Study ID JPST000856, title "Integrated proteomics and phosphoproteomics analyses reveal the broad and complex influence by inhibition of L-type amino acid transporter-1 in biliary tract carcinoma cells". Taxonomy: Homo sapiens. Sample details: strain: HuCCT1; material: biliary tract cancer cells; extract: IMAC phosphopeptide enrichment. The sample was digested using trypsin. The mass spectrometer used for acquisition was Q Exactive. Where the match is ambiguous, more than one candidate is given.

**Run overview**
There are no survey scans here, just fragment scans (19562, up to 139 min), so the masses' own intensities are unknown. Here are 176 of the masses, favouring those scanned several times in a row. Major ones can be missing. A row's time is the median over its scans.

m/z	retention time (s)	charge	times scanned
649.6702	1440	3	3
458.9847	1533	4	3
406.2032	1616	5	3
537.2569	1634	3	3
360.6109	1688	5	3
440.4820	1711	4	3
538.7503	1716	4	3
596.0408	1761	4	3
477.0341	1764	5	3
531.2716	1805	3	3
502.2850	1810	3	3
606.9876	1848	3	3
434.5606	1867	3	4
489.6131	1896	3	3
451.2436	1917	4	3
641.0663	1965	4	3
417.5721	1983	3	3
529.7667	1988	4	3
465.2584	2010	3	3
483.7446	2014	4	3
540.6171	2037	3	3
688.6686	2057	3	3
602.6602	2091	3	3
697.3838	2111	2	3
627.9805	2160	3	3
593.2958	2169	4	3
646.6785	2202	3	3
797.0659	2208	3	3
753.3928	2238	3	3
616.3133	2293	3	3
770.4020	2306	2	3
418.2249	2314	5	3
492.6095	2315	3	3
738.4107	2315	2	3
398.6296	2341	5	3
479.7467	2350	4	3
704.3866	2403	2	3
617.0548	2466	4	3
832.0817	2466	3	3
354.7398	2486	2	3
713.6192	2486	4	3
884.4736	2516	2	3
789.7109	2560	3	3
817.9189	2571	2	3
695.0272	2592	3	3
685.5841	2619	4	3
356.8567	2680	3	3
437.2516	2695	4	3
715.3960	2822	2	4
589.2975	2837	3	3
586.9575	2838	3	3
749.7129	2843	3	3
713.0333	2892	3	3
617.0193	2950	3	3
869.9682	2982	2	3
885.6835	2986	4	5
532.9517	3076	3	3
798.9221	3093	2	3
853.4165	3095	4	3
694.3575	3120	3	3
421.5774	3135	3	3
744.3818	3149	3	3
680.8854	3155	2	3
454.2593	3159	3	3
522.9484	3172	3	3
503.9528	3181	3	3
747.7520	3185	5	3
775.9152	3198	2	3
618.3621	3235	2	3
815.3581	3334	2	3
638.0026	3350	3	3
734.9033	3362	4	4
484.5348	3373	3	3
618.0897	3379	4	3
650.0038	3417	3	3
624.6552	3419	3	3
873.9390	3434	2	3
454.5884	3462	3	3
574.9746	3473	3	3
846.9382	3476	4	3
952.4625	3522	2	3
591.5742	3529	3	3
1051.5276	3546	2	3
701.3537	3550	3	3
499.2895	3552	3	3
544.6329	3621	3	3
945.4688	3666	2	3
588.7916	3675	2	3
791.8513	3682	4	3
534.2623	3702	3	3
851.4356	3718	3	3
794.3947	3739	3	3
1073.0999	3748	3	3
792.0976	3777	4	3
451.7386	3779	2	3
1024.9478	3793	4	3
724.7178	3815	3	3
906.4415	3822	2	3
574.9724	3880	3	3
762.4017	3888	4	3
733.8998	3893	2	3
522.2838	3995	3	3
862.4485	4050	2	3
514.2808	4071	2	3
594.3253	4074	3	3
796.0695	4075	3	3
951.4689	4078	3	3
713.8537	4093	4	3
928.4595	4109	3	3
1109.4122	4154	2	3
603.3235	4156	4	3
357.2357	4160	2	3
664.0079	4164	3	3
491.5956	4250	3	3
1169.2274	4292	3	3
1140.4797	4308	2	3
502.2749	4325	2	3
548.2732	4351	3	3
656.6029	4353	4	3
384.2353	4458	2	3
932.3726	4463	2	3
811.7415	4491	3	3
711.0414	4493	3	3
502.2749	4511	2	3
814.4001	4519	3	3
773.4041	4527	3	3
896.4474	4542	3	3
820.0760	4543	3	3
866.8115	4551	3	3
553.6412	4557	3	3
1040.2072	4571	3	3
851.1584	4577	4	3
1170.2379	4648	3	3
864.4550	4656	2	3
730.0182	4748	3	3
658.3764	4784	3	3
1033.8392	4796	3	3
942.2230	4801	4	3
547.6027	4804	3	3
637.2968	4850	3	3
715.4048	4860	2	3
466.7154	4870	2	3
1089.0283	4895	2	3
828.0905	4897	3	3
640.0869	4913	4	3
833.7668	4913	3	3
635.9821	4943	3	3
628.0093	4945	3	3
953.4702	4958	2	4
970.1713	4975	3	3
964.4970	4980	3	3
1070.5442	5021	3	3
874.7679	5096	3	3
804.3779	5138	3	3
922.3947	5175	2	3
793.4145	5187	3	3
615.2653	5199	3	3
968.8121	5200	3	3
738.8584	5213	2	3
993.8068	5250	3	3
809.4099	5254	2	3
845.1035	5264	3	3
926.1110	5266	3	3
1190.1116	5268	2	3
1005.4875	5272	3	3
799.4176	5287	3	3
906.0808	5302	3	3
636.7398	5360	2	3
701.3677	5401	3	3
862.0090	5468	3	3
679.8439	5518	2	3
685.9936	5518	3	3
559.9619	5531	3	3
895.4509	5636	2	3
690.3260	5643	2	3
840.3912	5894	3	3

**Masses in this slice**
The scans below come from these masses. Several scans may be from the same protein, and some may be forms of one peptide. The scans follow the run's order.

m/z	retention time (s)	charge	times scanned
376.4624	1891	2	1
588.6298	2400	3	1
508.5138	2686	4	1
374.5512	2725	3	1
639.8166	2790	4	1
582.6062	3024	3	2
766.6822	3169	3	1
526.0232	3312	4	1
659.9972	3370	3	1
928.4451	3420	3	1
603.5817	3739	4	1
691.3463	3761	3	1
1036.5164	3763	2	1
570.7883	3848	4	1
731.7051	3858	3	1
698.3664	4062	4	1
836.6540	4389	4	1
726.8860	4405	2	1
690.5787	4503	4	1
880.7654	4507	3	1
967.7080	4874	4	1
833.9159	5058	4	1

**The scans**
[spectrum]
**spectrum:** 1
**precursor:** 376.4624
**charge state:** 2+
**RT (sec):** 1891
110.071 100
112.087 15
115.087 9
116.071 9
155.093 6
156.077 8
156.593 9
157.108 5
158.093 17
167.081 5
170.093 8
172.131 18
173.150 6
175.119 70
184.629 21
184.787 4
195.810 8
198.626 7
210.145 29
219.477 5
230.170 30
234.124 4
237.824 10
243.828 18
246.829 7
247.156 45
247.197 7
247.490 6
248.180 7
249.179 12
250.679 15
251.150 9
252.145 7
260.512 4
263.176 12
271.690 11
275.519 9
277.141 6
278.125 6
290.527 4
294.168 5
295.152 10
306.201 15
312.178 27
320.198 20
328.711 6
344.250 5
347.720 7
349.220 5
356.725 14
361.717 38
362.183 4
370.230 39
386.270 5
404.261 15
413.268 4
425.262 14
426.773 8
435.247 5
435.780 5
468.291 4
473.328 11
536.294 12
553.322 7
Peak labels: -
Candidate: no reliable match

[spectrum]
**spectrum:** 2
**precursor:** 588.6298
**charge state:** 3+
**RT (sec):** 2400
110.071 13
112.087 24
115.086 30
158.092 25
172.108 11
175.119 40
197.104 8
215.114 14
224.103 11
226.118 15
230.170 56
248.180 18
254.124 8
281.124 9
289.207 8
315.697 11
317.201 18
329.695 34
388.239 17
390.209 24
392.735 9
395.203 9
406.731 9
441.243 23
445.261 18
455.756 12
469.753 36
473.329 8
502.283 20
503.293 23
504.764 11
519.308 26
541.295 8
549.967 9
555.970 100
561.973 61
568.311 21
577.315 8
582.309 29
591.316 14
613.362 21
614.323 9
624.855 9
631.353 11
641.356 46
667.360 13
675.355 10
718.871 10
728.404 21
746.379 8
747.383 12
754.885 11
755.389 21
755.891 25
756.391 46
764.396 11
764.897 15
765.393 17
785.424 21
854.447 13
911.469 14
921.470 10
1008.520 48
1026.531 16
Peak labels: R-NH3 immonium (112.087); y1-NH3 (158.092); y1 (175.119); y2-NH3 (215.114); internal PQ (226.118); tag ion (230.170); a1 (289.207); b1 (317.201); b5^2 (329.695); b2 (388.239); y4 (390.209); b7^2 (406.731); b8-H3PO4^2 (441.243); b3 (445.261); b9-H3PO4^2 (469.753); b4 (502.283); y5 (503.293); y11-H3PO4^2 (504.764); p-H3PO4^3 (555.970); b11-H3PO4^2 (582.309); y6-NH3 (614.323); y6 (631.353); b5-NH3 (641.356); b13-H3PO4^2 (667.360); y15-H3PO4^2 (675.355); y7 (728.404); y8 (785.424); y9-H3PO4 (854.447); y10-H3PO4 (911.469); y11-H3PO4 (1008.520)
Candidate: [+229.1629]-SAGGRPGS[+79.9663]GPQLGTGR (confidence 99%)
Source protein: PDZ domain-containing protein GIPC1 (GIPC1, O14908)

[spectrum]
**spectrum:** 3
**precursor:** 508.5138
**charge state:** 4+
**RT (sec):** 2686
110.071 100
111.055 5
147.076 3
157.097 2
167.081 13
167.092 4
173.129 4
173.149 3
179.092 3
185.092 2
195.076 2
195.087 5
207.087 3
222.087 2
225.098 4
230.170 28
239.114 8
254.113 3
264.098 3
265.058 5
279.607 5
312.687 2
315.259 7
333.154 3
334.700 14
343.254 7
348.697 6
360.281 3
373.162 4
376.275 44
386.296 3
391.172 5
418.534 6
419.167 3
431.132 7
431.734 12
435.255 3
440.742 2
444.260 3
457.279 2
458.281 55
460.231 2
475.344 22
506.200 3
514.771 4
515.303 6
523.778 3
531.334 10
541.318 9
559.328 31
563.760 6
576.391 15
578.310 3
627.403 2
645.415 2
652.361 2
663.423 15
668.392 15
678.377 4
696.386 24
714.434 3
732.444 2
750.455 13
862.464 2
Peak labels: H immonium (110.071); internal PS-CO (157.097); internal PS-H2O (167.081); internal PS (185.092); internal SH-H2O (207.087); internal SH (225.098); tag ion (230.170); internal TH (239.114); internal PS[+79.9663] (265.058); a1 (315.259); b1 (343.254); b4^2 (348.697); y1 (376.275); b6-H3PO4^2 (431.734); y6-H2O^2 (435.255); y6^2 (444.260); b2 (458.281); y2 (475.344); b8-H3PO4^2 (523.778); a3 (531.334); b3-H2O (541.318); b3 (559.328); b8-H2O^2 (563.760); y3 (576.391); y4-H2O (645.415); y4 (663.423); a4 (668.392); b4-H2O (678.377); b4 (696.386); y5-H2O (732.444); y5 (750.455); b6-H3PO4 (862.464)
Candidate: [+229.1629]-IDTHPS[+79.9663]PSHSSTVK[+229.1629] (confidence 90%) or [+229.1629]-IDTHPSPS[+79.9663]HSSTVK[+229.1629] (confidence 5%)
Source protein: THO complex subunit 2 (THOC2, Q8NI27)

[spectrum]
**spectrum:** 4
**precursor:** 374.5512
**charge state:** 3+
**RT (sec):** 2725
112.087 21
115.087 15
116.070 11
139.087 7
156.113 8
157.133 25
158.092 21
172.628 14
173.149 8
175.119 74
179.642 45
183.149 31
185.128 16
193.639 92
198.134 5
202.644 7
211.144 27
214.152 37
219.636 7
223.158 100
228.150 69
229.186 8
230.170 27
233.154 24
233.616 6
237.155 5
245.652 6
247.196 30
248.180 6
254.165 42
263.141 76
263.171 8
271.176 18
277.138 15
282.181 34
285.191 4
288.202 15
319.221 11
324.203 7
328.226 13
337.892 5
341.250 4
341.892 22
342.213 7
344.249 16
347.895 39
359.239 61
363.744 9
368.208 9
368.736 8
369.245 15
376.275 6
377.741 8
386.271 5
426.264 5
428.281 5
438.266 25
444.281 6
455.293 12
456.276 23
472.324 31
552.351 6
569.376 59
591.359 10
Peak labels: R-NH3 immonium (112.087); y1-NH3 (158.092); y1 (175.119); b1^2 (193.639); b2-H3PO4^2 (228.150); tag ion (230.170); y2-NH3 (271.176); b2^2 (277.138); internal PAL (282.181); y5^2 (285.191); y2 (288.202); p-H3PO4^3 (341.892); b5-H3PO4^2 (368.736); b1 (386.271); b2-H3PO4 (455.293); y4 (472.324); y5 (569.376)
Candidate: [+229.1629]-RS[+79.9663]PALLR (confidence 65%)

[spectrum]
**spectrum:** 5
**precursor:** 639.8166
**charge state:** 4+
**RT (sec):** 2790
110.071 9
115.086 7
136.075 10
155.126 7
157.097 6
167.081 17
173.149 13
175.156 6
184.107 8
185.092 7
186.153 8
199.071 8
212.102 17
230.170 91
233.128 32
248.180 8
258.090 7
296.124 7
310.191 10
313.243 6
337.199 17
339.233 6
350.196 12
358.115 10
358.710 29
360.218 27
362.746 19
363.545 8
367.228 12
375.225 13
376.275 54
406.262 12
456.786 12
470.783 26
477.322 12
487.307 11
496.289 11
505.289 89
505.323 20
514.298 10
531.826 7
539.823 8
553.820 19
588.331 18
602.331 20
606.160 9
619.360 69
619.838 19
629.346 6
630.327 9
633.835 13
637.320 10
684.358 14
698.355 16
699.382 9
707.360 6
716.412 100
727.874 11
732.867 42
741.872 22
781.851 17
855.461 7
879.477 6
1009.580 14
Peak labels: H immonium (110.071); Y immonium (136.075); internal SP-CO (157.097); internal SP-H2O (167.081); internal PN-CO (184.107); internal SP (185.092); internal PN (212.102); tag ion (230.170); internal PC[+57.0215] (258.090); a1 (339.233); y4-NH3^2 (350.196); y4^2 (358.710); b2^2 (362.746); b1 (367.228); y1 (376.275); b3^2 (406.262); b4^2 (470.783); y2-H2O (487.307); b5-H3PO4^2 (505.289); b6-H3PO4^2 (553.820); y3-NH3 (602.331); y3 (619.360); b7-H3PO4^2 (633.835); b8-H3PO4^2 (698.355); y4-NH3 (699.382); y4 (716.412); b9-H3PO4^2 (741.872); b9-H2O^2 (781.851); y5 (879.477); b5-H3PO4 (1009.580)
Candidate: [+229.1629]-HK[+229.1629]SES[+79.9663]PC[+57.0215]ESPYPNEK[+229.1629] (confidence 98%)
Source protein: THO complex subunit 2 (THOC2, Q8NI27)

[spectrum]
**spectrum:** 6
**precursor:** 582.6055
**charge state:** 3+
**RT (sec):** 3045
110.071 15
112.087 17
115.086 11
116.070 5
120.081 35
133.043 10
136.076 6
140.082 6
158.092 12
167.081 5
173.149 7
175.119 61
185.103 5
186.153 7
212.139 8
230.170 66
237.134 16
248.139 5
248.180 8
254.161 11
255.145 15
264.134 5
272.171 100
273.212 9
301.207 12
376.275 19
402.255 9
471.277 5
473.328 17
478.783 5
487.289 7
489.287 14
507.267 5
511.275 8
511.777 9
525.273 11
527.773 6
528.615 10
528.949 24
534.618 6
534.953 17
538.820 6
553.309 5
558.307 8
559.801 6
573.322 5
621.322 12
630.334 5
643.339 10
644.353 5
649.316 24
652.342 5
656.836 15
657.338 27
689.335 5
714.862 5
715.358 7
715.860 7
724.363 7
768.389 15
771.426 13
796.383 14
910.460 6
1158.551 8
Peak labels: R-NH3 immonium (112.087); F immonium (120.081); C(cam) immonium (133.043); y1-NH3 (158.092); y1 (175.119); tag ion (230.170); y2-H2O (254.161); y2-NH3 (255.145); y2 (272.171); a1 (273.212); b1 (301.207); b2 (402.255); b3-H2O (471.277); b3 (489.287); b7^2 (525.273); a4 (621.322); b4 (649.316); a5 (768.389); b5 (796.383)
Candidate: [+229.1629]-ATSC[+57.0215]FPRPM[+15.9949]T[+79.9663]PR (confidence 99%)
Source protein: Nuclear mitotic apparatus protein 1 (NUMA1, Q14980)

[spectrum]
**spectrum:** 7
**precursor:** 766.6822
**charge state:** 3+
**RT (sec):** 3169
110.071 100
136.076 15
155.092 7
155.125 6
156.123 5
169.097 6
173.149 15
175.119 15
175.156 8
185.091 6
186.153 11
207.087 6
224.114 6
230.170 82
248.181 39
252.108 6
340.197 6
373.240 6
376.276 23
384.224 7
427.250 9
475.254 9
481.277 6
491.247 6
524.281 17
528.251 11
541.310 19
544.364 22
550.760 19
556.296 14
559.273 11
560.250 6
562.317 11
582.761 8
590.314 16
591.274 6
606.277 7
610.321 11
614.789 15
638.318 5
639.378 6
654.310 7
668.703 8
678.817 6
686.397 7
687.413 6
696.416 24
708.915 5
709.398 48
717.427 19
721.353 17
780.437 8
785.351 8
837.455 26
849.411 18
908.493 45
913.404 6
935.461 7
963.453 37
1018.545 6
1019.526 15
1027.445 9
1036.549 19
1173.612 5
Peak labels: H immonium (110.071); Y immonium (136.076); y1 (175.119); tag ion (230.170); b2-CH4SO (427.250); b2 (491.247); y5-H3PO4 (541.310); b7^2 (582.761); b3-CH4SO (590.314); b3 (654.310); y7-H3PO4 (709.398); b4-CH4SO (721.353); y8-H3PO4 (780.437); b4 (785.351); y9-H3PO4 (837.455); b5-CH4SO (849.411); y10-H3PO4 (908.493); b5 (913.404); b6-CH4SO (963.453); b6 (1027.445); y11-H3PO4 (1036.549); y12-H3PO4 (1173.612)
Candidate: [+229.1629]-M[+15.9949]NYMQNHQAGAPAPS[+79.9663]LSR (confidence 40%) or [+229.1629]-MNYM[+15.9949]QNHQAGAPAPS[+79.9663]LSR (confidence 30%) or [+229.1629]-MNYM[+15.9949]QNHQAGAPAPSLS[+79.9663]R (confidence 30%)
Source protein: Chromodomain-helicase-DNA-binding protein 8 (CHD8, Q9HCK8)

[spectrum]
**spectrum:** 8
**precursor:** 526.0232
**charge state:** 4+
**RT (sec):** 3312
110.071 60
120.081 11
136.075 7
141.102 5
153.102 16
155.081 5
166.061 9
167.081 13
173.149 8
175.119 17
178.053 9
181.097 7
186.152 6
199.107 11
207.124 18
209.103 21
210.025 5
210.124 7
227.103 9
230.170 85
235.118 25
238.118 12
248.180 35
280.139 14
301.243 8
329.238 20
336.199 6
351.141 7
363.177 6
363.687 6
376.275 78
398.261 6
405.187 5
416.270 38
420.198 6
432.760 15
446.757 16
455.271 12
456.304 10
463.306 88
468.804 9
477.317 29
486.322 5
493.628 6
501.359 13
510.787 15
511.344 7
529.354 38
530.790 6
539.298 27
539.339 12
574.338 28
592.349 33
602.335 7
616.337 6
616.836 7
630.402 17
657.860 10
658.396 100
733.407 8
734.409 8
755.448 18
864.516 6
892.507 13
Peak labels: H immonium (110.071); internal GP (155.081); internal EP-CO (199.107); internal PH-CO (207.124); internal EP (227.103); tag ion (230.170); internal PH (235.118); a1 (301.243); b1 (329.238); y4-H2O^2 (336.199); internal PHQ (363.177); y1 (376.275); b2-H2O (398.261); b2 (416.270); internal PHQG (420.198); b6^2 (446.757); y2 (463.306); a3 (501.359); b7^2 (510.787); b3-H2O (511.344); b3 (529.354); b8-NH3^2 (530.790); b8^2 (539.298); y3-H2O (574.338); y3 (592.349); b10^2 (616.337); b10^2 isotope (616.836); a4 (630.402); b4 (658.396); b5 (755.448); a6 (864.516); b6 (892.507)
Candidate: [+229.1629]-VSLEPHQGPGT[+79.9663]PESK[+229.1629] (confidence 99%)
Source protein: Nuclear mitotic apparatus protein 1 (NUMA1, Q14980)

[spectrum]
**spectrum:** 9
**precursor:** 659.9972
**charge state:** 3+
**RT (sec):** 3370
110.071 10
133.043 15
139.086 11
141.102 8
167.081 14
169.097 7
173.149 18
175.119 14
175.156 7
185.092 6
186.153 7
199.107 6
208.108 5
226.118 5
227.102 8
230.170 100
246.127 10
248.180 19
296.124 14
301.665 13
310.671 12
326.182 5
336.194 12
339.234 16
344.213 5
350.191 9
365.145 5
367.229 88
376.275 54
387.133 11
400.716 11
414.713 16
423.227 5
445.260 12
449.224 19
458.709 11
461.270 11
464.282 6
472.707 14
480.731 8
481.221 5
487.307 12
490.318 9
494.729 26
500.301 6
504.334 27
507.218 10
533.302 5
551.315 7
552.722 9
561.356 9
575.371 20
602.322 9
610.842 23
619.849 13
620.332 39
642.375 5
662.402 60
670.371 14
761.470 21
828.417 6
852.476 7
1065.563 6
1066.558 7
Peak labels: H immonium (110.071); C(cam) immonium (133.043); internal PS-H2O (167.081); internal PS (185.092); internal PE-CO (199.107); internal PE (227.102); tag ion (230.170); b4-H3PO4^2 (310.671); a1 (339.234); b1 (367.229); y1 (376.275); internal PEC[+57.0215] (387.133); b2 (464.282); b6^2 (472.707); y2-NH3 (487.307); y2 (504.334); b3-H2O (533.302); b3 (551.315); b7^2 (552.722); y3 (575.371); b4-H3PO4 (620.332); y4 (662.402); y5 (761.470)
Candidate: [+229.1629]-HPSS[+79.9663]PEC[+57.0215]LVSAQK[+229.1629] (confidence 85%)
Source protein: Nuclear mitotic apparatus protein 1 (NUMA1, Q14980)

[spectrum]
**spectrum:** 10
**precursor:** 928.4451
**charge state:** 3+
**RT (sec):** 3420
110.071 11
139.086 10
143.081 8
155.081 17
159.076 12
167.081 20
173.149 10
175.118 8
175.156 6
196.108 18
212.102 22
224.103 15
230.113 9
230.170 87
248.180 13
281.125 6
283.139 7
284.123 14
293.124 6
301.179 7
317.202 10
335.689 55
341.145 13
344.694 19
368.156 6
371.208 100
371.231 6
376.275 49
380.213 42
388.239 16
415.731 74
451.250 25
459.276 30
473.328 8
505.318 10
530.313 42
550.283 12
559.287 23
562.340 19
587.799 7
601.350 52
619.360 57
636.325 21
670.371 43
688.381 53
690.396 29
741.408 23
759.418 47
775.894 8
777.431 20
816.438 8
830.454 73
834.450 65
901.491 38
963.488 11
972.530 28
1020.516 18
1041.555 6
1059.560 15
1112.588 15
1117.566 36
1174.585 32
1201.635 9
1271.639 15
Peak labels: internal AA (143.081); internal PG (155.081); internal AS (159.076); internal GPG (212.102); internal AAS (230.113); tag ion (230.170); internal PGE (284.123); y4-H2O^2 (301.179); b1 (317.202); internal GPGE (341.145); y1 (376.275); y6-H2O^2 (380.213); b2 (388.239); b3 (459.276); y2 (505.318); b4 (530.313); y10-H2O^2 (550.283); y10^2 (559.287); y3 (562.340); y11^2 (587.799); b5 (601.350); y4 (619.360); y12^2 (636.325); b6-H2O (670.371); b6 (688.381); y5 (690.396); b7-H2O (741.408); b7 (759.418); y6 (777.431); y7-H2O (816.438); b8 (830.454); y7 (834.450); b9 (901.491); y8 (963.488); b10 (972.530); y9 (1020.516); b11-H2O (1041.555); b11 (1059.560); b12-H2O (1112.588); y10 (1117.566); y11 (1174.585); b13 (1201.635); y12 (1271.639)
Candidate: [+229.1629]-SAAAASAAAASAASGS[+79.9663]PGPGEGSAGGEK[+229.1629] (confidence 75%) or [+229.1629]-SAAAASAAAASAAS[+79.9663]GSPGPGEGSAGGEK[+229.1629] (confidence 25%)
Source protein: Transcription intermediary factor 1-beta (TRIM28, Q13263)

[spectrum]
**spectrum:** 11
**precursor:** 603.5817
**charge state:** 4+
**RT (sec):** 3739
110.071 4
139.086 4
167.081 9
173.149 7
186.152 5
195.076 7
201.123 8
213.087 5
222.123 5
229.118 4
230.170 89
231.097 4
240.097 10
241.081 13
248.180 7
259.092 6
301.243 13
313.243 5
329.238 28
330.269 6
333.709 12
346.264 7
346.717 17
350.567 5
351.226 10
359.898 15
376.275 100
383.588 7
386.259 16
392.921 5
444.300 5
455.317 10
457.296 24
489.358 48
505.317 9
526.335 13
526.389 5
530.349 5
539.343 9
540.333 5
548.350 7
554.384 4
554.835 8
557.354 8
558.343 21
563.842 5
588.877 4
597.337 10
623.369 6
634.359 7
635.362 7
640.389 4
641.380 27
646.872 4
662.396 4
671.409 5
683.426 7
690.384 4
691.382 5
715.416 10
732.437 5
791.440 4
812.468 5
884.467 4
Peak labels: internal VE-CO (201.123); internal VE (229.118); tag ion (230.170); internal EE-CO (231.097); internal EE-H2O (241.081); internal EE (259.092); a1 (301.243); b1 (329.238); y1 (376.275); internal PK[+229.1629] (455.317); b2 (457.296); y2 (489.358); a3 (530.349); b3-H2O (540.333); b6-H3PO4^2 (548.350); internal PK[+229.1629]V (554.384); b3 (558.343); b6^2 (597.337); b4-H3PO4 (641.380); b7^2 (646.872); internal PK[+229.1629]VE (683.426); y4-NH3 (715.416); y4 (732.437); b10-H3PO4^2 (791.440); internal PK[+229.1629]VEE (812.468)
Candidate: [+229.1629]-VQTT[+79.9663]PK[+229.1629]VEEEQDLK[+229.1629] (confidence 95%)
Source protein: Formin-binding protein 4 (FNBP4, Q8N3X1)

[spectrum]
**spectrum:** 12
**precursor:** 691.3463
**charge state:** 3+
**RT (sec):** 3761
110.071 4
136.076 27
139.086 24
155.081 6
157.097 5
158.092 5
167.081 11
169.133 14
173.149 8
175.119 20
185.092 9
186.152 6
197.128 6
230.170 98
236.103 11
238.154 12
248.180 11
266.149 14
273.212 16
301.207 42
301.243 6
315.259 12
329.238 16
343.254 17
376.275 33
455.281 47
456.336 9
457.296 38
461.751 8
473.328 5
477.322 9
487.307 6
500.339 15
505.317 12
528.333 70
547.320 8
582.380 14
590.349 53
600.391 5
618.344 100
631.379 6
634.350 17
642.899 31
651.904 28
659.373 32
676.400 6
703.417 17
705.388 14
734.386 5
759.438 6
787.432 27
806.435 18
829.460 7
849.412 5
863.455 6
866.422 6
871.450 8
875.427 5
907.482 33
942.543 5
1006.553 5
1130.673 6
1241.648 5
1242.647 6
Peak labels: Y immonium (136.076); y1-NH3 (158.092); y1 (175.119); tag ion (230.170); a1 (273.212); b1 (301.207); b3 (455.281); y5 (547.320); a4 (590.349); b4 (618.344); y6 (634.350); y7 (705.388); y8 (806.435); b7-H3PO4 (871.450); y9 (907.482); y10 (1006.553)
Candidate: [+229.1629]-APGYPSS[+79.9663]PVTTASGTTLR (confidence 75%) or [+229.1629]-APGYPS[+79.9663]SPVTTASGTTLR (confidence 20%)
Source protein: Chromodomain-helicase-DNA-binding protein 8 (CHD8, Q9HCK8)

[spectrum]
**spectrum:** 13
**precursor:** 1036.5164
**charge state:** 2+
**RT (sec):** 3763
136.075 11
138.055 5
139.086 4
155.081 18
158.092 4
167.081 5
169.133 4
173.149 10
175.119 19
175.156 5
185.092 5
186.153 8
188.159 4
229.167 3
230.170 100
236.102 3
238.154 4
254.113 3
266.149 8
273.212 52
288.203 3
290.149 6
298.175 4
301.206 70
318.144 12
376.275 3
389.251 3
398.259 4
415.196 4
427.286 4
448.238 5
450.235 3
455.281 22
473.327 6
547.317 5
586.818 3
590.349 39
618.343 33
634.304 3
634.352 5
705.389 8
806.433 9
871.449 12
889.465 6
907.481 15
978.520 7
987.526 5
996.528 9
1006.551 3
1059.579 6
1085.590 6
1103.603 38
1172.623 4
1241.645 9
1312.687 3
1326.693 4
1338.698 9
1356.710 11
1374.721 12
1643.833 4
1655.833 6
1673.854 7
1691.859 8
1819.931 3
Peak labels: Y immonium (136.075); internal PG (155.081); y1-NH3 (158.092); internal PS-H2O (167.081); y1 (175.119); internal PS (185.092); tag ion (230.170); a1 (273.212); y2 (288.203); internal PVT (298.175); b1 (301.206); internal PGY (318.144); y3 (389.251); b2 (398.259); internal PGYP (415.196); a3 (427.286); b3 (455.281); y5 (547.317); y12-H3PO4^2 (586.818); a4 (590.349); b4 (618.343); y6 (634.352); y7 (705.389); y8 (806.433); b7-H3PO4 (871.449); y9-H2O (889.465); y9 (907.481); p-H3PO4^2 (987.526); y10 (1006.551); y11-H2O (1085.590); y11 (1103.603); y12-H3PO4 (1172.623); y14-H3PO4 (1356.710); y17-H3PO4 (1673.854)
Candidate: [+229.1629]-APGYPSS[+79.9663]PVTTASGTTLR (confidence 98%)
Source protein: Chromodomain-helicase-DNA-binding protein 8 (CHD8, Q9HCK8)

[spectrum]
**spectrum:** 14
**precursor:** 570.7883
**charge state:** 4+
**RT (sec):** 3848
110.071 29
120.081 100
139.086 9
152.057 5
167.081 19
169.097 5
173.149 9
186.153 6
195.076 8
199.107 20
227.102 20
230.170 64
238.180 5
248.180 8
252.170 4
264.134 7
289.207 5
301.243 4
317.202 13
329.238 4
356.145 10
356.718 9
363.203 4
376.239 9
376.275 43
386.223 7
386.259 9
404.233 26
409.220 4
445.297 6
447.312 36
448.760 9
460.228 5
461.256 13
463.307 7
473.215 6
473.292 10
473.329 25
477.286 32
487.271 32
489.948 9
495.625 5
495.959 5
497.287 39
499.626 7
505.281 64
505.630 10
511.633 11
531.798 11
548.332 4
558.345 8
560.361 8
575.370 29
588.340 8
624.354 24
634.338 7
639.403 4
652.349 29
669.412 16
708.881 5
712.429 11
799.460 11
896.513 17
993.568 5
Peak labels: H immonium (110.071); F immonium (120.081); internal PE-CO (199.107); internal PE (227.102); tag ion (230.170); a1 (289.207); b1 (317.202); internal PEE (356.145); y4^2 (356.718); a2 (376.239); y1 (376.275); b2-H2O (386.223); b2 (404.233); y2 (447.312); y6^2 (448.760); a3 (477.286); b3-H2O (487.271); y7^2 (497.287); b3 (505.281); y8-H3PO4^2 (531.798); y3-NH3 (558.345); y3 (575.370); y9-H3PO4^2 (588.340); a4 (624.354); b4-H2O (634.338); b4 (652.349); y4 (712.429); y5 (799.460); y6 (896.513); y7 (993.568)
Candidate: [+229.1629]-SSTFPEELS[+79.9663]PPSHQAK[+229.1629] (confidence 99%)
Source protein: Nuclear mitotic apparatus protein 1 (NUMA1, Q14980)

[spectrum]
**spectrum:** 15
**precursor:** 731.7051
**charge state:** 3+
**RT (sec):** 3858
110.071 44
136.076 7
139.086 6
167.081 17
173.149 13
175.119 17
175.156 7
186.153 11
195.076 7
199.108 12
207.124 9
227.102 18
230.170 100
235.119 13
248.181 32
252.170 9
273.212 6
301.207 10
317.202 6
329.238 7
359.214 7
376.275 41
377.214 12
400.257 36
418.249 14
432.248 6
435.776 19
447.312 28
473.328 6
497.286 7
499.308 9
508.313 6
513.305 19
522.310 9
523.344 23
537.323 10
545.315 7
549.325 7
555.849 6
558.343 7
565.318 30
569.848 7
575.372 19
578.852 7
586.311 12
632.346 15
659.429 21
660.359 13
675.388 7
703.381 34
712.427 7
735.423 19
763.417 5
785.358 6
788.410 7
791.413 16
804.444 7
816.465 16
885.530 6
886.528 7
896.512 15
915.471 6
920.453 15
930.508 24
Against scan 14, this peptide measures about 87.03 Da lighter. The peaks in common include that scan's b1, y1, y2, y3, y4, y6 and y7^2. Shifted by that mass: scan 14's b3 to 418.249 (b2 here), b4 to 565.318 (b3 here).
Peak labels: H immonium (110.071); tag ion (230.170); b1 (317.202); y1 (376.275); b2 (418.249); y2 (447.312); y7^2 (497.286); a3 (537.323); y3-NH3 (558.343); b3 (565.318); y3 (575.372); y4 (712.427); a5 (763.417); b5 (791.413); y6 (896.512); b6 (920.453)
Candidate: [+229.1629]-STFPEELS[+79.9663]PPSHQAK[+229.1629] (confidence 99%)
Source protein: Nuclear mitotic apparatus protein 1 (NUMA1, Q14980)

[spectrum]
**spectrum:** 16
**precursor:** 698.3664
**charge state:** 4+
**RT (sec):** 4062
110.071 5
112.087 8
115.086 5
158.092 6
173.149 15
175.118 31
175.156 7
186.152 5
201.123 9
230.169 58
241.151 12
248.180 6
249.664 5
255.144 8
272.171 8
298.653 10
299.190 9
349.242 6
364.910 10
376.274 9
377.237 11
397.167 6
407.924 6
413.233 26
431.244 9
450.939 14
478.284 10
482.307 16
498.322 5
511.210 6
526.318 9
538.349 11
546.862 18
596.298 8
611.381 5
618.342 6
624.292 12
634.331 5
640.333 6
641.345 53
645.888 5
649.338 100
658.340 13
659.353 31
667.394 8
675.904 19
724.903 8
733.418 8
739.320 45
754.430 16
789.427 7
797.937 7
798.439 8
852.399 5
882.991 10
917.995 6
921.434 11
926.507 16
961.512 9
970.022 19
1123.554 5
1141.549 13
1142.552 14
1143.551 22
Peak labels: R-NH3 immonium (112.087); y1-NH3 (158.092); y1 (175.118); internal IS (201.123); tag ion (230.169); y2-NH3 (255.144); y2 (272.171); y7^3 (364.910); b1 (397.167); y8^3 (407.924); b2-H3PO4 (413.233); y9^3 (450.939); y4 (482.307); b2 (511.210); b3-H3PO4 (526.318); y7-NH3^2 (538.349); y7^2 (546.862); a3 (596.298); y8^2 (611.381); b3 (624.292); b4-H3PO4 (641.345); y9-NH3^2 (667.394); y9^2 (675.904); y10-NH3^2 (724.903); y10^2 (733.418); b4 (739.320); b5-H3PO4 (754.430); y11-NH3^2 (789.427); y11^2 (797.937); y11^2 isotope (798.439); b5 (852.399); y13^2 (882.991); y14-NH3^2 (917.995); y14^2 (926.507); y15-NH3^2 (961.512); y15^2 (970.022)
Candidate: [+229.1629]-S[+79.9663]NIDISSGLEDEEPK[+229.1629]RPLPR (confidence 99%)
Source protein: Membrane-associated phosphatidylinositol transfer protein 3 (PITPNM3, Q9BZ71)

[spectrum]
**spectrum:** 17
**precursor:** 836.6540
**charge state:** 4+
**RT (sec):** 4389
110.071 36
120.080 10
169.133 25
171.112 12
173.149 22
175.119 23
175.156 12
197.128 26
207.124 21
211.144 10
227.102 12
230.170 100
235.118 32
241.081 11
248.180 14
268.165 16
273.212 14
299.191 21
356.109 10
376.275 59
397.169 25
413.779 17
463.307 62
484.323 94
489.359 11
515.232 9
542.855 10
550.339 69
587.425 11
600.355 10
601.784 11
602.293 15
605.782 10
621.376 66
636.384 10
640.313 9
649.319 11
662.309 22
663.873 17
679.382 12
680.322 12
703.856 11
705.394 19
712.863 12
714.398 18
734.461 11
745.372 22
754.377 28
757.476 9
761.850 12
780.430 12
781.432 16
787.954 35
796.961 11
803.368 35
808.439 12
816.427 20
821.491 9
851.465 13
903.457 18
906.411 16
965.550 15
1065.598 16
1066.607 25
Peak labels: tag ion (230.170); internal PVA (268.165); y1 (376.275); b4-H3PO4^2 (413.779); y2 (463.307); y3 (550.339); b1 (587.425); y4 (621.376); b7^2 (640.313); b9-H3PO4^2 (712.863); y5 (734.461); b9^2 (761.850); b10-H2O^2 (803.368); y6 (821.491)
Candidate: [+229.1629]-K[+229.1629]GS[+79.9663]IS[+79.9663]STQDTPVAVEEDC[+57.0215]SLASSK[+229.1629] (confidence 35%) or [+229.1629]-K[+229.1629]GS[+79.9663]ISS[+79.9663]TQDTPVAVEEDC[+57.0215]SLASSK[+229.1629] (confidence 25%) or [+229.1629]-K[+229.1629]GS[+79.9663]ISST[+79.9663]QDTPVAVEEDC[+57.0215]SLASSK[+229.1629] (confidence 15%) or [+229.1629]-K[+229.1629]GSIS[+79.9663]S[+79.9663]TQDTPVAVEEDC[+57.0215]SLASSK[+229.1629] (confidence 5%)
Source protein: Membrane-associated phosphatidylinositol transfer protein 3 (PITPNM3, Q9BZ71)

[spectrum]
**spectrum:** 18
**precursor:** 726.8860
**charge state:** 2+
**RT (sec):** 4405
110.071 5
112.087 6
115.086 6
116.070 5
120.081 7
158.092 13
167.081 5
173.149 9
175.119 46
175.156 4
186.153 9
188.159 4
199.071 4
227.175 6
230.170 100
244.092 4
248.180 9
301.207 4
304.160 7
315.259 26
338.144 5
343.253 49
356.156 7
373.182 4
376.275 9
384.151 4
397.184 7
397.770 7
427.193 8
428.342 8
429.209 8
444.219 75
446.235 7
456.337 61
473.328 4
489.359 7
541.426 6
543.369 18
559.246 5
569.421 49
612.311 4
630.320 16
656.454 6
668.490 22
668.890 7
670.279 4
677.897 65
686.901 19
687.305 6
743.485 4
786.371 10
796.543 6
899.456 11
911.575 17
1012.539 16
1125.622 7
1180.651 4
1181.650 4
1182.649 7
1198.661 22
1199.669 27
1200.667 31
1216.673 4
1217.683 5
Peak labels: R-NH3 immonium (112.087); y1-NH3 (158.092); y1 (175.119); internal LI (227.175); tag ion (230.170); internal QD (244.092); y2 (304.160); a1 (315.259); b1 (343.253); y3-H3PO4 (373.182); a2 (428.342); y4-H3PO4 (444.219); b2 (456.337); a3 (541.426); y5-H3PO4 (559.246); b3 (569.421); b4 (668.490); p-H3PO4^2 (677.897); y6-H3PO4 (687.305); y7-H3PO4 (786.371); b5 (796.543); y8-H3PO4 (899.456); b6 (911.575); y9-H3PO4 (1012.539)
Candidate: [+229.1629]-LLIVQDAS[+79.9663]ER (confidence 99%)
Source protein: STARD3 N-terminal-like protein (STARD3NL, O95772)

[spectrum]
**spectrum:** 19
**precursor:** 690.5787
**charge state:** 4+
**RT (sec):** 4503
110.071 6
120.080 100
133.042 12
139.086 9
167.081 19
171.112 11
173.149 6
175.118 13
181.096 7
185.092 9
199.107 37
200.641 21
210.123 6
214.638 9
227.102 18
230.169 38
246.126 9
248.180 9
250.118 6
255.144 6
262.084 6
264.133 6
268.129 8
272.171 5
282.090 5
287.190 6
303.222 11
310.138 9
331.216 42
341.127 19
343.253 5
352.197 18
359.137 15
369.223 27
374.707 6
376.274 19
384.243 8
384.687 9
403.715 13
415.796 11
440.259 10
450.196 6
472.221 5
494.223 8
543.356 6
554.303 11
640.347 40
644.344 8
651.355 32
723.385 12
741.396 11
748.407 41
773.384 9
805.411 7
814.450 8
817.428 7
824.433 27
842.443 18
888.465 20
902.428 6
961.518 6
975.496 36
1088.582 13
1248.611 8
Peak labels: F immonium (120.080); C(cam) immonium (133.042); internal PT-CO (171.112); y1 (175.118); internal PT-H2O (181.096); internal PT (199.107); internal PE (227.102); tag ion (230.169); y2-NH3 (255.144); internal TC[+57.0215] (262.084); y2 (272.171); a1 (303.222); internal PPD (310.138); b1 (331.216); internal PTC[+57.0215]-H2O (341.127); y3-NH3 (352.197); internal PTC[+57.0215] (359.137); y3 (369.223); y7^2 (374.707); y4 (440.259); internal PTC[+57.0215]L (472.221); y5 (554.303); b4 (640.347); y6 (651.355); b5-H2O (723.385); b5 (741.396); y7 (748.407); a6 (814.450); y8-H3PO4 (817.428); b6-H2O (824.433); b6 (842.443); y9-H3PO4 (888.465); y10-H3PO4 (975.496); y11-H3PO4 (1088.582); y12-H3PO4 (1248.611)
Candidate: [+229.1629]-TPPDTTFPEPTC[+57.0215]LSAS[+79.9663]PPNAPPR (confidence 99%)
Source protein: Rho GTPase-activating protein 10 (ARHGAP10, A1A4S6)

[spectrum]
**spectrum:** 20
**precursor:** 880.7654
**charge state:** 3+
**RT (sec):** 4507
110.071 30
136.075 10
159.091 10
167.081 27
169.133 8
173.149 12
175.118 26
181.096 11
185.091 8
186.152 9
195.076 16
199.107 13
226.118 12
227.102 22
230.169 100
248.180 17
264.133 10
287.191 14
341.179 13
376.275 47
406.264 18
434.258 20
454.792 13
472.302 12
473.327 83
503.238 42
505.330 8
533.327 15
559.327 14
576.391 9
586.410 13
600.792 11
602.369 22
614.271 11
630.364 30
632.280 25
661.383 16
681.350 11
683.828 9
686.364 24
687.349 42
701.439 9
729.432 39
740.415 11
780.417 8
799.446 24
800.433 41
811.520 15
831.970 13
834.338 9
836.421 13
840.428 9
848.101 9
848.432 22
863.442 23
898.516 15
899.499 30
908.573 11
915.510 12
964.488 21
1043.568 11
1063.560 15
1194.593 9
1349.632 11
Peak labels: y1 (175.118); tag ion (230.169); b1 (287.191); a2 (406.264); b2 (434.258); y4 (503.238); a3 (505.330); b3 (533.327); y10^2 (600.792); y5-H2O (614.271); y5 (632.280); b4 (661.383); y12-H3PO4^2 (683.828); y7 (834.338); y15-H3PO4^2 (840.428); p-H3PO4^3 (848.101); p-H3PO4^3 isotope (848.432); b6 (863.442); b7 (964.488); b8 (1063.560)
Candidate: [+229.1629]-GFVQSDTVLPS[+79.9663]PIRSDEPAC[+57.0215]R (confidence 99%)
Source protein: Palmitoyltransferase ZDHHC18 (ZDHHC18, Q9NUE0)

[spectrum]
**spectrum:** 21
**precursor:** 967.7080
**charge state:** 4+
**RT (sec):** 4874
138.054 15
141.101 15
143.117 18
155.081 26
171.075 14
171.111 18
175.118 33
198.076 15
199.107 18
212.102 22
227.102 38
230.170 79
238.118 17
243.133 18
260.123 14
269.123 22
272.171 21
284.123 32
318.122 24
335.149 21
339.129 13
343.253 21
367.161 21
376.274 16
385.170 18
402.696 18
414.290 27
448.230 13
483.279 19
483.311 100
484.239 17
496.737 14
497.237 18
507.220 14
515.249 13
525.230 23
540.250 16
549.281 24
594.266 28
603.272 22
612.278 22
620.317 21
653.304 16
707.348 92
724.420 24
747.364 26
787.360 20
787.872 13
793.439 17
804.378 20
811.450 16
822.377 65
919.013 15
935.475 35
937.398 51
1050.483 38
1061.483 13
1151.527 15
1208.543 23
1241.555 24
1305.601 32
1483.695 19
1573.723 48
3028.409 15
Peak labels: internal GL-CO (143.117); internal PG (155.081); internal GL (171.111); y1 (175.118); internal PE-CO (199.107); internal PGG (212.102); internal PE (227.102); tag ion (230.170); internal LE (243.133); internal TSA (260.123); internal PGGG (269.123); internal PEG (284.123); y2-NH3 (318.122); y2 (335.149); b1 (343.253); internal PEGT (385.170); b2 (414.290); y3 (448.230); b3-H3PO4 (483.311); internal PGTLD (484.239); y4 (549.281); y5 (620.317); y12^2 (653.304); y6 (707.348); b6-H3PO4 (724.420); b5-H2O (747.364); y16^2 (787.360); b6-H2O (804.378); b7-H3PO4 (811.450); y7 (822.377); y8 (937.398); y9 (1050.483); y10 (1151.527); y11 (1208.543); b11 (1241.555); y12 (1305.601); b13 (1483.695); y16 (1573.723); b31-H2O (3028.409)
Candidate: [+229.1629]-LAS[+79.9663]PSGSTSSGLEVVAPEGTSAPGGGPGTLDDSATIC[+57.0215]R (confidence 99%)
Source protein: Transcription intermediary factor 1-beta (TRIM28, Q13263)

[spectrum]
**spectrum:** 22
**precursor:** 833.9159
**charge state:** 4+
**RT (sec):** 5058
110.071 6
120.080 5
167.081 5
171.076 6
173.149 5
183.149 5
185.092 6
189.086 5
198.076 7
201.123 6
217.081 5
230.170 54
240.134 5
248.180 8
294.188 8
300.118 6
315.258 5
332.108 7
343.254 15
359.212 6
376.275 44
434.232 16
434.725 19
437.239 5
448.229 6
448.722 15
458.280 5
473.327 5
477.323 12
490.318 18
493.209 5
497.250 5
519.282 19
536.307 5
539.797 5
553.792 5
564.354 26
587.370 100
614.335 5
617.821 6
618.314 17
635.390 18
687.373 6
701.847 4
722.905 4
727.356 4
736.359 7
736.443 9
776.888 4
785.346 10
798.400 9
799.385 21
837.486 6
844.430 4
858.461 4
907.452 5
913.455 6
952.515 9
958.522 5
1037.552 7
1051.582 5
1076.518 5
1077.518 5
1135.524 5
Peak labels: tag ion (230.170); y3^2 (294.188); internal SED (332.108); b1 (359.212); y1 (376.275); b2 (458.280); y2 (490.318); y3 (587.370); b4-H3PO4 (614.335); b11-H3PO4^2 (701.847); b12-H2O^2 (785.346); b14-H3PO4^2 (844.430); b8-H3PO4 (1135.524)
Candidate: [+229.1629]-EVSS[+79.9663]RPST[+79.9663]PGLSVVSGISATSEDIPNK[+229.1629] (confidence 30%) or [+229.1629]-EVS[+79.9663]SRPST[+79.9663]PGLSVVSGISATSEDIPNK[+229.1629] (confidence 25%) or [+229.1629]-EVSSRPS[+79.9663]T[+79.9663]PGLSVVSGISATSEDIPNK[+229.1629] (confidence 15%) or [+229.1629]-EVSS[+79.9663]RPS[+79.9663]TPGLSVVSGISATSEDIPNK[+229.1629] (confidence 10%)
Source protein: GTPase-activating protein and VPS9 domain-containing protein 1 (GAPVD1, Q14C86), if the peptide is right

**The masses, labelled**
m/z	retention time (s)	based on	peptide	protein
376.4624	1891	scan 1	unknown	-
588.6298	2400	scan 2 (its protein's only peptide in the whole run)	[+229.1629]-SAGGRPGS[+79.9663]GPQLGTGR	GIPC1 (rests on one peptide)
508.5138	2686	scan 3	[+229.1629]-IDTHPS[+79.9663]PSHSSTVK[+229.1629] (site uncertain)	THOC2
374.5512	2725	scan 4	[+229.1629]-RS[+79.9663]PALLR (uncertain)	-
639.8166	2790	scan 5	[+229.1629]-HK[+229.1629]SES[+79.9663]PC[+57.0215]ESPYPNEK[+229.1629]	THOC2
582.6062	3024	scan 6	[+229.1629]-ATSC[+57.0215]FPRPM[+15.9949]T[+79.9663]PR	NUMA1
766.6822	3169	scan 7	[+229.1629]-M[+15.9949]NYMQNHQAGAPAPS[+79.9663]LSR (site uncertain)	CHD8
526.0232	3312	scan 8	[+229.1629]-VSLEPHQGPGT[+79.9663]PESK[+229.1629]	NUMA1
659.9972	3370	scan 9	[+229.1629]-HPSS[+79.9663]PEC[+57.0215]LVSAQK[+229.1629]	NUMA1
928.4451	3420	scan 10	[+229.1629]-SAAAASAAAASAASGS[+79.9663]PGPGEGSAGGEK[+229.1629] (site uncertain)	TRIM28
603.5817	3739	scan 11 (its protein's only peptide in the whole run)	[+229.1629]-VQTT[+79.9663]PK[+229.1629]VEEEQDLK[+229.1629]	FNBP4 (rests on one peptide)
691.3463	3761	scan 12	[+229.1629]-APGYPSS[+79.9663]PVTTASGTTLR (site uncertain)	CHD8
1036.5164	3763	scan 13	[+229.1629]-APGYPSS[+79.9663]PVTTASGTTLR	CHD8
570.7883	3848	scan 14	[+229.1629]-SSTFPEELS[+79.9663]PPSHQAK[+229.1629]	NUMA1
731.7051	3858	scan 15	[+229.1629]-STFPEELS[+79.9663]PPSHQAK[+229.1629]	NUMA1
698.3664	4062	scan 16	[+229.1629]-S[+79.9663]NIDISSGLEDEEPK[+229.1629]RPLPR	PITPNM3
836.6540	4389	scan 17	[+229.1629]-K[+229.1629]GS[+79.9663]IS[+79.9663]STQDTPVAVEEDC[+57.0215]SLASSK[+229.1629] (site uncertain)	PITPNM3
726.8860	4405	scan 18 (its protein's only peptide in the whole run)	[+229.1629]-LLIVQDAS[+79.9663]ER	STARD3NL (rests on one peptide)
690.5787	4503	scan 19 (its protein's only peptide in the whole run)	[+229.1629]-TPPDTTFPEPTC[+57.0215]LSAS[+79.9663]PPNAPPR	ARHGAP10 (rests on one peptide)
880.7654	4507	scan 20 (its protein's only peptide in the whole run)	[+229.1629]-GFVQSDTVLPS[+79.9663]PIRSDEPAC[+57.0215]R	ZDHHC18 (rests on one peptide)
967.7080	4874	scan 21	[+229.1629]-LAS[+79.9663]PSGSTSSGLEVVAPEGTSAPGGGPGTLDDSATIC[+57.0215]R	TRIM28
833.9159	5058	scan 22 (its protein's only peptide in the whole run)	[+229.1629]-EVSS[+79.9663]RPST[+79.9663]PGLSVVSGISATSEDIPNK[+229.1629] (only a guess)	GAPVD1, if the peptide is right (rests on one peptide)

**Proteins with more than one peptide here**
- Scans 3 and 5: 2 peptides of THO complex subunit 2 (THOC2, Q8NI27). These scans cover residues 1412-1425 and 1512-1526 of its 1593 residues.
- Scans 6, 8, 9, 14 and 15: 5 peptides of Nuclear mitotic apparatus protein 1 (NUMA1, Q14980). These scans cover residues 74-86, 161-176, 1990-2004 and 2006-2017 of its 2115 residues.
- Scans 7, 12 and 13: 2 peptides of Chromodomain-helicase-DNA-binding protein 8 (CHD8, Q9HCK8). These scans cover residues 1962-1979 and 2513-2530 of its 2581 residues.
- Scans 10 and 21: 2 peptides of Transcription intermediary factor 1-beta (TRIM28, Q13263). These scans cover residues 4-31 and 592-629 of its 835 residues.
- Scans 16 and 17: 2 peptides of Membrane-associated phosphatidylinositol transfer protein 3 (PITPNM3, Q9BZ71). These scans cover residues 293-316 and 321-340 of its 974 residues.